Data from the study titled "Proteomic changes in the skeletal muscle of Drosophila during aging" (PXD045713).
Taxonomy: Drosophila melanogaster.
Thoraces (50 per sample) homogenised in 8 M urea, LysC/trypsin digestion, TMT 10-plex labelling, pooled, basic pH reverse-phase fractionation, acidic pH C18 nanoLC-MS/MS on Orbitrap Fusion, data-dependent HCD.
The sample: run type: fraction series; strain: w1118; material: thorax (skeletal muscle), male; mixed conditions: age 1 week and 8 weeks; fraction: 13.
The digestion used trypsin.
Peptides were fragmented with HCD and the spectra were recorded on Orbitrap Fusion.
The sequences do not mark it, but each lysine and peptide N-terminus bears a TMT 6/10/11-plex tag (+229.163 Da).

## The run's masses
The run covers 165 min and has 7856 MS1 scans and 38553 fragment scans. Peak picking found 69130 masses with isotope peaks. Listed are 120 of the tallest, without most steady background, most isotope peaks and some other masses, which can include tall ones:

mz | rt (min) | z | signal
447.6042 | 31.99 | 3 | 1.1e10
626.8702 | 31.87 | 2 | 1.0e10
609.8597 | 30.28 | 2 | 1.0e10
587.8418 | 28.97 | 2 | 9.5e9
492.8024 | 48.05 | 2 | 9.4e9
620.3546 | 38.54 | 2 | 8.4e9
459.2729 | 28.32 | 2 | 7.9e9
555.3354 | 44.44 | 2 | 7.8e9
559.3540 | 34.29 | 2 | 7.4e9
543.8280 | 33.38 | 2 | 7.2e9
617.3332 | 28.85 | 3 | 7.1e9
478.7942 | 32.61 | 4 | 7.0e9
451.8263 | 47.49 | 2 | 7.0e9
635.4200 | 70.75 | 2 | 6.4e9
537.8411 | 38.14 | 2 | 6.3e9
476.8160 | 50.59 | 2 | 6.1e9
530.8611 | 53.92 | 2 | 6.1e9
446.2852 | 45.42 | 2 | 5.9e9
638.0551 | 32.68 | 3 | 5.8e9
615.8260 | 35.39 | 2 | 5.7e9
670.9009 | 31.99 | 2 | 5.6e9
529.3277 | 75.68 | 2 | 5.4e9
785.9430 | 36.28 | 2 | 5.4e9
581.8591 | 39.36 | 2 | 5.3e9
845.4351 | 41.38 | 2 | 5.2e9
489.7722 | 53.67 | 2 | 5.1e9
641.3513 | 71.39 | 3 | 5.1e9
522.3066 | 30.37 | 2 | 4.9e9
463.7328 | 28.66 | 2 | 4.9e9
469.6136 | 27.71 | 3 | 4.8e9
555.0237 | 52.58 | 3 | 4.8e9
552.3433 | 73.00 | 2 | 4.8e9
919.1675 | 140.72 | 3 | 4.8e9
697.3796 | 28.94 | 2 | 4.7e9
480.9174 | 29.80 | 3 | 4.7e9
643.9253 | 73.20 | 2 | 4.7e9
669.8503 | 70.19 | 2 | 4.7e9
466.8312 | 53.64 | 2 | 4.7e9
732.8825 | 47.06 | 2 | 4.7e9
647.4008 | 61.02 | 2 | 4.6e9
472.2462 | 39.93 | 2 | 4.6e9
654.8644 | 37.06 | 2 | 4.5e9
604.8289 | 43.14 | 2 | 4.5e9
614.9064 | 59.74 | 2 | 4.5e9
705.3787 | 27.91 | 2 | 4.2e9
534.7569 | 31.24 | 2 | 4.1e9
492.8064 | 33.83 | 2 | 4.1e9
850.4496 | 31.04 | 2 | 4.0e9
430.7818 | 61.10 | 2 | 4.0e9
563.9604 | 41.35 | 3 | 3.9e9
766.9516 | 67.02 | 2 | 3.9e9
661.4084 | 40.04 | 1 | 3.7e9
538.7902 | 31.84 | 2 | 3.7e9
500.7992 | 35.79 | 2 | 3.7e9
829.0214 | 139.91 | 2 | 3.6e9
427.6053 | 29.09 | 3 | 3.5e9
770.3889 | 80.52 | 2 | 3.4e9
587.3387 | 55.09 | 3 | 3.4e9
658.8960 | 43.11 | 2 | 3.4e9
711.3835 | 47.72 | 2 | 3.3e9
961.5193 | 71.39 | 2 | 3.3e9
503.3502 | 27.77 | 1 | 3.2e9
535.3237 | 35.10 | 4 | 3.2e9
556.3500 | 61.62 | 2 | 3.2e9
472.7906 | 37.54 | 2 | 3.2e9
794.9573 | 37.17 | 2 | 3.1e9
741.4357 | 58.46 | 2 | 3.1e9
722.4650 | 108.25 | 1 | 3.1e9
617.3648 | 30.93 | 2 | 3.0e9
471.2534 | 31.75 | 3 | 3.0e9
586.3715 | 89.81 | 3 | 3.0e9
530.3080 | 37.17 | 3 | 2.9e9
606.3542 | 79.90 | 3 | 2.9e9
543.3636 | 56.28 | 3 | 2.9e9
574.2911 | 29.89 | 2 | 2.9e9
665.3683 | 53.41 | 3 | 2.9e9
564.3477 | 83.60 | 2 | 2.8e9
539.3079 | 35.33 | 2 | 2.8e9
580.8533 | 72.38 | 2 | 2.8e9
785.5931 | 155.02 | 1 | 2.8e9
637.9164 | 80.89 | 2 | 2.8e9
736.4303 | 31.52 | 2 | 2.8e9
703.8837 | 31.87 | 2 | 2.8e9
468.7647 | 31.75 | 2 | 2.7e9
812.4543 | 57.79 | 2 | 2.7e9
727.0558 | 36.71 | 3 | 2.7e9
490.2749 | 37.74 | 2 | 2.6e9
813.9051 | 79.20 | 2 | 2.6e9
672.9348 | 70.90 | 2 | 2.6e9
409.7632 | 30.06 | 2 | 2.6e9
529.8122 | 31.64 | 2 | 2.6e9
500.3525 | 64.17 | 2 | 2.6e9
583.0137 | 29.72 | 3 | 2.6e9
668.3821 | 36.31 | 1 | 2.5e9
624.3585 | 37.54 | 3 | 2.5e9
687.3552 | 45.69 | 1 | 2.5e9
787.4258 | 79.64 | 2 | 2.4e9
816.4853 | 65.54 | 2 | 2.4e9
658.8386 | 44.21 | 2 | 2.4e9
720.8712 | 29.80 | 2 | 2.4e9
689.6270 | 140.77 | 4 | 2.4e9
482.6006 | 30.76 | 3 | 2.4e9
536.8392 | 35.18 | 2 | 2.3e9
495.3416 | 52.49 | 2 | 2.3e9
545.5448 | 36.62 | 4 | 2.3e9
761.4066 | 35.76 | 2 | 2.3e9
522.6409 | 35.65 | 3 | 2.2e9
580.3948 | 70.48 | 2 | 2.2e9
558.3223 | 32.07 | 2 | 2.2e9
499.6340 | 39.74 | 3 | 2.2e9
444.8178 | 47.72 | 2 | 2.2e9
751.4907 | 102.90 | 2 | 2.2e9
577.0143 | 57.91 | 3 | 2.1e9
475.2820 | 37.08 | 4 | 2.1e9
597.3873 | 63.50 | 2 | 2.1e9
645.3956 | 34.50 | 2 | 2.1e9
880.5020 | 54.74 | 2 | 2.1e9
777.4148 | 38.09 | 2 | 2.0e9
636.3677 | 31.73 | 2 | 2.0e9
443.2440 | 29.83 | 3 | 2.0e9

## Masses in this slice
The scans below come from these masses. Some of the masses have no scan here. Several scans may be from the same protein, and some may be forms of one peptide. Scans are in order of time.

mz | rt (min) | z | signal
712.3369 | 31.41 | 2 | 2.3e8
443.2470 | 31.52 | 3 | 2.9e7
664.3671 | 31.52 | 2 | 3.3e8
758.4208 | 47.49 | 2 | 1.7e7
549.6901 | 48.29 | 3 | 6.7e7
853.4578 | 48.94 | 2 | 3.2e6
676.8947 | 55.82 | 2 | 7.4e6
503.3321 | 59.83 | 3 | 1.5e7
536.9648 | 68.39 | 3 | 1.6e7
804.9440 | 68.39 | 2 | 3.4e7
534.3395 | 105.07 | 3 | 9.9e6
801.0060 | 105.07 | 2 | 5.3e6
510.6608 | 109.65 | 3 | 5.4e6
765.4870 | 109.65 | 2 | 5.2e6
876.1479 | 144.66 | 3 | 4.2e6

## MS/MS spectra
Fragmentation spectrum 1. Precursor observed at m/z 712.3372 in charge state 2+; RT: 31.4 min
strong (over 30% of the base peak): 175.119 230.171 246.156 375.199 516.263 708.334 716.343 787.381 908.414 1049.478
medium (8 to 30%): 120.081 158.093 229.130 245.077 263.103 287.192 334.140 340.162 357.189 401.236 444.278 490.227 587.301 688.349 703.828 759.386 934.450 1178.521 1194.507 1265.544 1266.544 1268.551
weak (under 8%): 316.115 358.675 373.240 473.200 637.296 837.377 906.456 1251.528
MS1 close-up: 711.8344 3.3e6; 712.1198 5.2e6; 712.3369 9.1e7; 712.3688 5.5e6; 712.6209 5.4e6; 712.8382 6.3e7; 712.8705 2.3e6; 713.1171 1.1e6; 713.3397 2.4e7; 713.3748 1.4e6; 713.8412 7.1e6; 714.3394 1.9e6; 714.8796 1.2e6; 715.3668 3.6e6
Interpreted peaks: [(175.12, "y1"), (246.16, "y2"), (375.20, "y3"), (490.23, "y4"), (637.30, "y5"), (708.33, "y6"), (837.38, "y7"), (908.41, "y8"), (287.19, "b1"), (401.24, "b2"), (516.26, "b3"), (587.30, "b4"), (716.34, "b5"), (787.38, "b6"), (934.45, "b7"), (1049.48, "b8"), (1178.52, "b9"), (158.09, "y1-NH3"), (229.13, "y2-NH3"), (357.19, "y3-H2O"), (473.20, "y4-NH3"), (373.24, "a2"), (688.35, "a5"), (759.39, "a6"), (906.46, "a7"), (703.83, "precursor-NH3 2+"), (245.08, "DE internal"), (263.10, "FD internal"), (316.12, "DAE internal"), (334.14, "AFD internal"), (120.08, "imm F"), (230.17, "tag ion")]
Match: GNDAEAFDEAR
Posterior probability: 0.99
From: Sodium/calcium exchanger Calx (Calx, Q9VDG5)

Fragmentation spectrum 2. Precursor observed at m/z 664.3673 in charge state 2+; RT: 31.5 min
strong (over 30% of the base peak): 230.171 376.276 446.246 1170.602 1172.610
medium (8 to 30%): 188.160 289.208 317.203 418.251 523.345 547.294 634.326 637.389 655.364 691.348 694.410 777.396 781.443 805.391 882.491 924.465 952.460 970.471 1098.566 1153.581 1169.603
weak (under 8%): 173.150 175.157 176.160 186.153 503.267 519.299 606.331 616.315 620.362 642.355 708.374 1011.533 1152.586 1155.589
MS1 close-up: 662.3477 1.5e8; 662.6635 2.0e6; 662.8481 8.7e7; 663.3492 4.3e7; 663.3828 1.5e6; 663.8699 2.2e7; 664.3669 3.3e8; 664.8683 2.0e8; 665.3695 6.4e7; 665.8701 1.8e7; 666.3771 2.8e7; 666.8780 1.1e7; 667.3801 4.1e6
Interpreted peaks: [(376.28, "y1"), (523.35, "y2"), (637.39, "y3"), (694.41, "y4"), (781.44, "y5"), (882.49, "y6"), (1011.53, "y7"), (317.20, "b1"), (446.25, "b2"), (547.29, "b3"), (634.33, "b4"), (691.35, "b5"), (805.39, "b6"), (952.46, "b7"), (620.36, "y3-NH3"), (616.32, "b4-H2O"), (289.21, "a1"), (418.25, "a2"), (519.30, "a3"), (606.33, "a4"), (777.40, "a6"), (924.47, "a7"), (655.36, "precursor-H2O 2+"), (230.17, "tag ion")]
Match: SETSGNFK
Posterior probability: 0.99
From: Annexin B11 (AnxB11, Q9VXG4)

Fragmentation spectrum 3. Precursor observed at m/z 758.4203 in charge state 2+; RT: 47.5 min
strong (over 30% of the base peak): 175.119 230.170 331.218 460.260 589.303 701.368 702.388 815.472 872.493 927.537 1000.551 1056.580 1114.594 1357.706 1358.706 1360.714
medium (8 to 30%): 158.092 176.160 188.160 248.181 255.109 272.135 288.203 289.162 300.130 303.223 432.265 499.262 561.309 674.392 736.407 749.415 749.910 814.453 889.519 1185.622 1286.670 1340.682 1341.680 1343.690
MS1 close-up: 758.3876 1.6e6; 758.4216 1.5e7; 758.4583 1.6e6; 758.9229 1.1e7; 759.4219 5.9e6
Interpreted peaks: [(175.12, "y1"), (289.16, "y2"), (701.37, "y6"), (814.45, "y7"), (927.54, "y8"), (1056.58, "y9"), (1185.62, "y10"), (331.22, "b1"), (460.26, "b2"), (589.30, "b3"), (702.39, "b4"), (815.47, "b5"), (872.49, "b6"), (1000.55, "b7"), (1114.59, "b8"), (158.09, "y1-NH3"), (272.14, "y2-NH3"), (499.26, "y4-NH3"), (303.22, "a1"), (432.27, "a2"), (561.31, "a3"), (674.39, "a4"), (749.42, "precursor-H2O 2+"), (749.91, "precursor-NH3 2+"), (300.13, "GQN internal"), (230.17, "tag ion")]
Match: TEELLGQNINR
Posterior probability: 0.99
From: Protein bark beetle (bark, M9NDE3)

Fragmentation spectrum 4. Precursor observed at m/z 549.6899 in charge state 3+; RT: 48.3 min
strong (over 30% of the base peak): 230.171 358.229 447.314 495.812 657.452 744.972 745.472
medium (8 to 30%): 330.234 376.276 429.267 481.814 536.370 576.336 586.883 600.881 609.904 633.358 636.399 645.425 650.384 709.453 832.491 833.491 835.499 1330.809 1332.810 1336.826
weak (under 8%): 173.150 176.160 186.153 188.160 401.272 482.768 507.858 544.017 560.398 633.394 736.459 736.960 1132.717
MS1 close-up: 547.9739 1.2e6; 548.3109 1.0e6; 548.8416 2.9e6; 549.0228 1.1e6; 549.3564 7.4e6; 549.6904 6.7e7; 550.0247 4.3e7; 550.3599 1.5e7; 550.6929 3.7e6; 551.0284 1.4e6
Interpreted peaks: [(376.28, "y1"), (447.31, "y2"), (560.40, "y3"), (657.45, "y4"), (507.86, "y5 2+"), (536.37, "y6 2+"), (609.90, "y7 2+"), (645.43, "y8 2+"), (358.23, "b1"), (429.27, "b2"), (576.34, "b3"), (633.36, "b4"), (495.81, "b5 2+"), (600.88, "b7 2+"), (636.40, "b8 2+"), (330.23, "a1"), (401.27, "a2"), (544.02, "precursor-NH3 3+"), (633.39, "AFGK internal"), (230.17, "tag ion")]
Match: QAFGKPIAK
Posterior probability: 0.99
From: Short-chain specific acyl-CoA dehydrogenase, mitochondrial (Arc42, Q9VDT1)

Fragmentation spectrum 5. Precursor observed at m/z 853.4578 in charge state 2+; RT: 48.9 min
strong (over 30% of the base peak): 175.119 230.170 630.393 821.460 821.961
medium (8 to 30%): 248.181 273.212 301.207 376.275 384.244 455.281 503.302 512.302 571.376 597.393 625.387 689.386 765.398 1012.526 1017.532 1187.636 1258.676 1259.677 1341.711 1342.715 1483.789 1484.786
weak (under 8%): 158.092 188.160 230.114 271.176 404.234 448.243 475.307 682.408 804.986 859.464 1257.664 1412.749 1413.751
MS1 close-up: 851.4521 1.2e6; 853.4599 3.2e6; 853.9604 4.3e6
Interpreted peaks: [(175.12, "y1"), (630.39, "y5"), (859.46, "y7"), (1017.53, "y9"), (1187.64, "y11"), (1258.68, "y12"), (301.21, "b1"), (448.24, "b2"), (689.39, "b5"), (158.09, "y1-NH3"), (271.18, "y2-NH3"), (1341.71, "y13-CH4SO"), (384.24, "b2-CH4SO"), (455.28, "b3-CH4SO"), (512.30, "b4-CH4SO"), (625.39, "b5-CH4SO"), (682.41, "b6-CH4SO"), (1012.53, "b9-CH4SO"), (273.21, "a1"), (821.46, "precursor-CH4SO 2+"), (230.17, "tag ion"), (821.96, "precursor-CH4SO 2+ M+1"), (1259.68, "y12 M+1"), (1342.72, "y13-CH4SO M+1")]
Match: AM[Oxidation]AGIGTNDTQLIR
Posterior probability: 0.99
From: Annexin B11 (AnxB11, Q9VXG4)

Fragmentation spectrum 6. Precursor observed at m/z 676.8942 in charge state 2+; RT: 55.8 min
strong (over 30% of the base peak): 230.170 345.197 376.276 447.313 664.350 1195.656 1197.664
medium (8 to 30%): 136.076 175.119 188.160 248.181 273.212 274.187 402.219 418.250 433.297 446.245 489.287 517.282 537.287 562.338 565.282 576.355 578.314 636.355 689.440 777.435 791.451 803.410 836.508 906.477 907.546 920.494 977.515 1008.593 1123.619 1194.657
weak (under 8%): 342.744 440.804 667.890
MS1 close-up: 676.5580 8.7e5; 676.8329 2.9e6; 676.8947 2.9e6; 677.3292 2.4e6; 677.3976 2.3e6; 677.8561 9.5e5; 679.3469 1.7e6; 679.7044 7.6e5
Interpreted peaks: [(376.28, "y1"), (447.31, "y2"), (576.36, "y3"), (689.44, "y4"), (836.51, "y5"), (907.55, "y6"), (1008.59, "y7"), (345.20, "b1"), (446.25, "b2"), (517.28, "b3"), (664.35, "b4"), (777.44, "b5"), (906.48, "b6"), (977.52, "b7"), (418.25, "a2"), (489.29, "a3"), (636.36, "a4"), (667.89, "precursor-H2O 2+"), (230.17, "tag ion")]
Match: DTAFIEAK
Posterior probability: 0.99
From: Protein bark beetle (bark, M9NDE3)

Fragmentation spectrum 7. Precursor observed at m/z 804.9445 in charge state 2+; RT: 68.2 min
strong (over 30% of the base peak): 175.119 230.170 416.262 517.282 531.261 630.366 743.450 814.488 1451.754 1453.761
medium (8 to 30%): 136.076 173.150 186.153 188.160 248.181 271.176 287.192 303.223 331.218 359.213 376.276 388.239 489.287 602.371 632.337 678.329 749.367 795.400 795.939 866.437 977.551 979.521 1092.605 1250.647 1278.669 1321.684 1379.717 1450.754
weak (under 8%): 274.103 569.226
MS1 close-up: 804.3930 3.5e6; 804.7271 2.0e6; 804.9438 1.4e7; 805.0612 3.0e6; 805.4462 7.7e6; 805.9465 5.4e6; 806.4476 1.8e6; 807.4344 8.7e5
Interpreted peaks: [(175.12, "y1"), (416.26, "y4"), (632.34, "y6"), (795.40, "y7"), (866.44, "y8"), (979.52, "y9"), (1092.61, "y10"), (1278.67, "y12"), (331.22, "b1"), (388.24, "b2"), (517.28, "b3"), (630.37, "b4"), (743.45, "b5"), (814.49, "b6"), (977.55, "b7"), (1250.65, "b10"), (1321.68, "b11"), (271.18, "y2-NH3"), (303.22, "a1"), (489.29, "a3"), (602.37, "a4"), (795.94, "precursor-H2O 2+"), (274.10, "SEG internal"), (136.08, "imm Y"), (230.17, "tag ion")]
Match: TGEIIAYSEGAIR
Posterior probability: 0.99
From: ER membrane protein complex subunit 6 (EMC6, Q9VBZ8)

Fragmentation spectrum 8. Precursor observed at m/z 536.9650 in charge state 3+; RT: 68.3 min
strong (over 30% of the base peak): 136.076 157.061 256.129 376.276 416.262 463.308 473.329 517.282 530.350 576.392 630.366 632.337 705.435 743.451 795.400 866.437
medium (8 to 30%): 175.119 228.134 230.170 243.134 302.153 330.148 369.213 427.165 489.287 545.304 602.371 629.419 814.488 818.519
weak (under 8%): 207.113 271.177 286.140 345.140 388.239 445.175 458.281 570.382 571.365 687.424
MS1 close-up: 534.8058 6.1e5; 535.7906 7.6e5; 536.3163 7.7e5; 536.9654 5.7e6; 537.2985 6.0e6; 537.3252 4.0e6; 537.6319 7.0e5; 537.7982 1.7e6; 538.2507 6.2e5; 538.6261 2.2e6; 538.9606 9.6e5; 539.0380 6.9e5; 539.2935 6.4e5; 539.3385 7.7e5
Same neutral mass as scan 7, in a different charge state and at about the same time. Recurring here: scan 7's b4, b5, b6, y1, y4, y6, y7 and y8.
Interpreted peaks: [(175.12, "y1"), (416.26, "y4"), (545.30, "y5"), (632.34, "y6"), (795.40, "y7"), (866.44, "y8"), (388.24, "b2"), (517.28, "b3"), (630.37, "b4"), (743.45, "b5"), (814.49, "b6"), (271.18, "y2-NH3"), (489.29, "a3"), (602.37, "a4"), (243.13, "EI internal"), (345.14, "SEGA internal"), (136.08, "imm Y"), (230.17, "tag ion")]
Match: TGEIIAYSEGAIR
Posterior probability: 0.99
From: ER membrane protein complex subunit 6 (EMC6, Q9VBZ8)

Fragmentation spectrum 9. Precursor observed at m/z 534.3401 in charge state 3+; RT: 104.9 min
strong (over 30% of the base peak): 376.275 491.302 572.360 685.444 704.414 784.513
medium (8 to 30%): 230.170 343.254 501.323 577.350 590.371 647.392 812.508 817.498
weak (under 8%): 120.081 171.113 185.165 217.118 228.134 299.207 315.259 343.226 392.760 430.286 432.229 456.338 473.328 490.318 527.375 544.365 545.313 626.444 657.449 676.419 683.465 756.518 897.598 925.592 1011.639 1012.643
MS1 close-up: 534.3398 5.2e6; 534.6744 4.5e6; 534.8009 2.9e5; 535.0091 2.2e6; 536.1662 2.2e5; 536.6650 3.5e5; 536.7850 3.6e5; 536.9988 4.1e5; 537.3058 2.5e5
Interpreted peaks: [(376.28, "y1"), (490.32, "y2"), (577.35, "y3"), (676.42, "y4"), (343.25, "b1"), (456.34, "b2"), (527.38, "b3"), (626.44, "b4"), (683.47, "b5"), (812.51, "b6"), (925.59, "b7"), (315.26, "a1"), (784.51, "a6"), (897.60, "a7"), (230.17, "tag ion")]
Match: ILAVGELVSNK
Posterior probability: 0.99
From: Fatty acyl-CoA reductase (CG17560-RA, H0RN87)

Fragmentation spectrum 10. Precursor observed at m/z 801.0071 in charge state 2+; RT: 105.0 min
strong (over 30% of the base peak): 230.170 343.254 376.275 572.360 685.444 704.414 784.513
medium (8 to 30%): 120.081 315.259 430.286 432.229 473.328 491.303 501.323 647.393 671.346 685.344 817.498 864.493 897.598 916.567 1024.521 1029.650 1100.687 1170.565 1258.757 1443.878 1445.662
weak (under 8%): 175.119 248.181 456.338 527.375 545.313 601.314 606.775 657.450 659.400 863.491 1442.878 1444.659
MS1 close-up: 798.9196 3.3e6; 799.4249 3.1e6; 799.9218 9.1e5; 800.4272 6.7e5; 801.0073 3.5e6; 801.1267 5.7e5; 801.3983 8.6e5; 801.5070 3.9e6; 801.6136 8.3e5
The same neutral mass as scan 9, in a different charge state and at about the same time. Shared peaks include scan 9's b1, b2, b3 and y1.
Interpreted peaks: [(376.28, "y1"), (1258.76, "y10"), (343.25, "b1"), (456.34, "b2"), (527.38, "b3"), (315.26, "a1"), (230.17, "tag ion")]
Match: ILAVGELVSNK
Posterior probability: 0.70
From: Fatty acyl-CoA reductase (CG17560-RA, H0RN87), if the peptide is right

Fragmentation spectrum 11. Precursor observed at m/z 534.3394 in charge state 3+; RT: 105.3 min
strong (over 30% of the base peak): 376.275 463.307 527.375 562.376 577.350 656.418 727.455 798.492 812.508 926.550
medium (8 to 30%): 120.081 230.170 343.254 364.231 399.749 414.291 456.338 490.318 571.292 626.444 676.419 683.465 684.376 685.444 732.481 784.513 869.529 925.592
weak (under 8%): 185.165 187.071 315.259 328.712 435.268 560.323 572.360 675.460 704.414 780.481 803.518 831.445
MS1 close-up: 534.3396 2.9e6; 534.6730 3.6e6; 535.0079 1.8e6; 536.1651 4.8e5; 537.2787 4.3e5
Same precursor as scan 9 and at about the same time. The peaks in common include that scan's b4, b5, b6, b7, y1, y2, y3 and y4.
Interpreted peaks: [(376.28, "y1"), (490.32, "y2"), (577.35, "y3"), (676.42, "y4"), (343.25, "b1"), (456.34, "b2"), (527.38, "b3"), (626.44, "b4"), (683.47, "b5"), (812.51, "b6"), (925.59, "b7"), (560.32, "y3-NH3"), (315.26, "a1"), (784.51, "a6"), (230.17, "tag ion")]
Match: ILAVGELVSNK
Posterior probability: 0.99
From: Fatty acyl-CoA reductase (CG17560-RA, H0RN87)

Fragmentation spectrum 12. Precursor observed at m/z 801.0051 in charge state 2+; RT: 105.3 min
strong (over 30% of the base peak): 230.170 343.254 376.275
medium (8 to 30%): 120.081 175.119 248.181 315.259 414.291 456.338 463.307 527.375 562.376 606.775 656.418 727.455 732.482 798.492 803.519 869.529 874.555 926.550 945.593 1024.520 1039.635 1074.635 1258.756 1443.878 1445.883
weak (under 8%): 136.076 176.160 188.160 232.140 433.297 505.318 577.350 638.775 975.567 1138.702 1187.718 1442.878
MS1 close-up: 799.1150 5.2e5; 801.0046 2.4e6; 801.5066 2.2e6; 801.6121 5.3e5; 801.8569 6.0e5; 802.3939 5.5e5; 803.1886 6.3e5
Same neutral mass as scan 11, in a different charge state and at about the same time. Shared peaks include scan 11's b1, b2, b3, y1 and y3.
Interpreted peaks: [(376.28, "y1"), (577.35, "y3"), (975.57, "y7"), (1074.64, "y8"), (1258.76, "y10"), (343.25, "b1"), (456.34, "b2"), (527.38, "b3"), (315.26, "a1"), (230.17, "tag ion")]
Match: ILAVGELVSNK
Posterior probability: 0.90
Runners-up: ILAVGELVNSK (0.10)
From: Fatty acyl-CoA reductase (CG17560-RA, H0RN87)

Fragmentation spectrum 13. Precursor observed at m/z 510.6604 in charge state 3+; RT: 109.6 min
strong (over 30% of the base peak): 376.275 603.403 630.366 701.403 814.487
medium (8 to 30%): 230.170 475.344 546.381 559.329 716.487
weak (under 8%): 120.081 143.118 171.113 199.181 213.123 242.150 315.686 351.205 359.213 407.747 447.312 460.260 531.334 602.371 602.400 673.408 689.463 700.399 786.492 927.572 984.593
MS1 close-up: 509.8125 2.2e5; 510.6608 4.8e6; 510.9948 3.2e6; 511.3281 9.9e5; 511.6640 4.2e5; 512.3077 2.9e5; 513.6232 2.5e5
Interpreted peaks: [(376.28, "y1"), (475.34, "y2"), (546.38, "y3"), (603.40, "y4"), (716.49, "y5"), (359.21, "b1"), (460.26, "b2"), (559.33, "b3"), (630.37, "b4"), (701.40, "b5"), (814.49, "b6"), (927.57, "b7"), (984.59, "b8"), (531.33, "a3"), (602.37, "a4"), (673.41, "a5"), (786.49, "a6"), (143.12, "VA-CO internal"), (171.11, "VA internal"), (242.15, "VAA internal"), (230.17, "tag ion")]
Match: ETVAAILGAVK
Posterior probability: 0.99
From: Nucleosome-remodeling factor subunit NURF301 (E(bx), Q9W0T1)

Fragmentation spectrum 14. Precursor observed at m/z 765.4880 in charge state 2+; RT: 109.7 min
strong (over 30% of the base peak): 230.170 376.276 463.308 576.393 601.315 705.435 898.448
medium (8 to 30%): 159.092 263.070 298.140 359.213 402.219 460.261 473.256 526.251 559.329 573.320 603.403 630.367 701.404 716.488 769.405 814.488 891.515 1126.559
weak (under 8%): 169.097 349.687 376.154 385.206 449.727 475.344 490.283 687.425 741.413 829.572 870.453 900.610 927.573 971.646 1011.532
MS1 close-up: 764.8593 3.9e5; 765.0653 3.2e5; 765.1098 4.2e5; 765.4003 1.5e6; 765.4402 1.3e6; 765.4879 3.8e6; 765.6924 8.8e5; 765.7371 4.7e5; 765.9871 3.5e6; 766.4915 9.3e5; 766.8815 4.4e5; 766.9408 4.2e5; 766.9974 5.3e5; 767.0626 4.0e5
Same neutral mass as scan 13, in a different charge state and at about the same time. Recurring here: that scan's b4, b5, b6, b7, y1, y2, y4 and y5.
Interpreted peaks: [(376.28, "y1"), (475.34, "y2"), (603.40, "y4"), (716.49, "y5"), (829.57, "y6"), (900.61, "y7"), (971.65, "y8"), (359.21, "b1"), (460.26, "b2"), (559.33, "b3"), (630.37, "b4"), (701.40, "b5"), (814.49, "b6"), (927.57, "b7"), (230.17, "tag ion")]
Match: ETVAAILGAVK
Posterior probability: 0.99
From: Nucleosome-remodeling factor subunit NURF301 (E(bx), Q9W0T1)

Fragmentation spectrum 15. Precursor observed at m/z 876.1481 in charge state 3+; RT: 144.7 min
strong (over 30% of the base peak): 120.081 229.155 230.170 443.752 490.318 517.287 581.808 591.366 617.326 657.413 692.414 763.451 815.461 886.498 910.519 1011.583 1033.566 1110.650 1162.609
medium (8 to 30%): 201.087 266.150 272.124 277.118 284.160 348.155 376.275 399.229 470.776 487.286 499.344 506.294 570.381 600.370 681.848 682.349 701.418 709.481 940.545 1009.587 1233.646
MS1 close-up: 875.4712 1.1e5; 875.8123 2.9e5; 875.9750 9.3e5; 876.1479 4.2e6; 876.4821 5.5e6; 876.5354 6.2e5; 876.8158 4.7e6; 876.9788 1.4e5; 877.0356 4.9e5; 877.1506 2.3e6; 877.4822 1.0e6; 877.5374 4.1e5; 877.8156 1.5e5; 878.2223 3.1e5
Interpreted peaks: [(376.28, "y1"), (490.32, "y2"), (591.37, "y3"), (692.41, "y4"), (763.45, "y5"), (910.52, "y6"), (1009.59, "y7"), (487.29, "b2"), (600.37, "b3"), (701.42, "b4"), (815.46, "b5"), (886.50, "b6"), (1033.57, "b7"), (1162.61, "b8"), (1233.65, "b9"), (201.09, "EA internal"), (272.12, "AEA internal"), (277.12, "FE internal"), (348.16, "AFE internal"), (120.08, "imm F"), (230.17, "tag ion")]
Match: AWITNAFEAEAAIVFATTNK
Posterior probability: 0.99
From: Short-chain specific acyl-CoA dehydrogenase, mitochondrial (Arc42, Q9VDT1)

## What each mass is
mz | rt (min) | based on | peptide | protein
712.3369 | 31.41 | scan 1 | GNDAEAFDEAR | Calx
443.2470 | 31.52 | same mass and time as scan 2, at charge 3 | SETSGNFK | AnxB11
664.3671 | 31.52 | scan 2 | SETSGNFK | AnxB11
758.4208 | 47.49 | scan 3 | TEELLGQNINR | bark
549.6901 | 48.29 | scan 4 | QAFGKPIAK | Arc42
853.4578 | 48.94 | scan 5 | AM[Oxidation]AGIGTNDTQLIR | AnxB11
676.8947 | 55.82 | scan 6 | DTAFIEAK | bark
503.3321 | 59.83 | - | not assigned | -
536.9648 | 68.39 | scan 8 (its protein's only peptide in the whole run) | TGEIIAYSEGAIR | EMC6 (rests on one peptide)
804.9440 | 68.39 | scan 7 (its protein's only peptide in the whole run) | TGEIIAYSEGAIR | EMC6 (rests on one peptide)
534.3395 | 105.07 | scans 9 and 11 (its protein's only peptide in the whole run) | ILAVGELVSNK | Fatty acyl-CoA reductase (H0RN87) (rests on one peptide)
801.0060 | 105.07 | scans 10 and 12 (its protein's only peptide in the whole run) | ILAVGELVSNK | Fatty acyl-CoA reductase (H0RN87) (rests on one peptide)
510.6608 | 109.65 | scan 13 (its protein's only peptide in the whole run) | ETVAAILGAVK | E(bx) (rests on one peptide)
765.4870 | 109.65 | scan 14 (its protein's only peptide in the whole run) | ETVAAILGAVK | E(bx) (rests on one peptide)
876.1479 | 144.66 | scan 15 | AWITNAFEAEAAIVFATTNK | Arc42

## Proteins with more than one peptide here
- Scans 2 and 5: 2 peptides of Annexin B11 (AnxB11, Q9VXG4). These scans cover residues 332-339 and 447-460 of its 511 residues.
- Scans 3 and 6: 2 peptides of Protein bark beetle (bark, M9NDE3). These scans cover residues 1343-1353 and 1760-1767 of its 3123 residues.
- Scans 4 and 15: 2 peptides of Short-chain specific acyl-CoA dehydrogenase, mitochondrial (Arc42, Q9VDT1). These scans cover residues 177-196 and 291-299 of its 405 residues.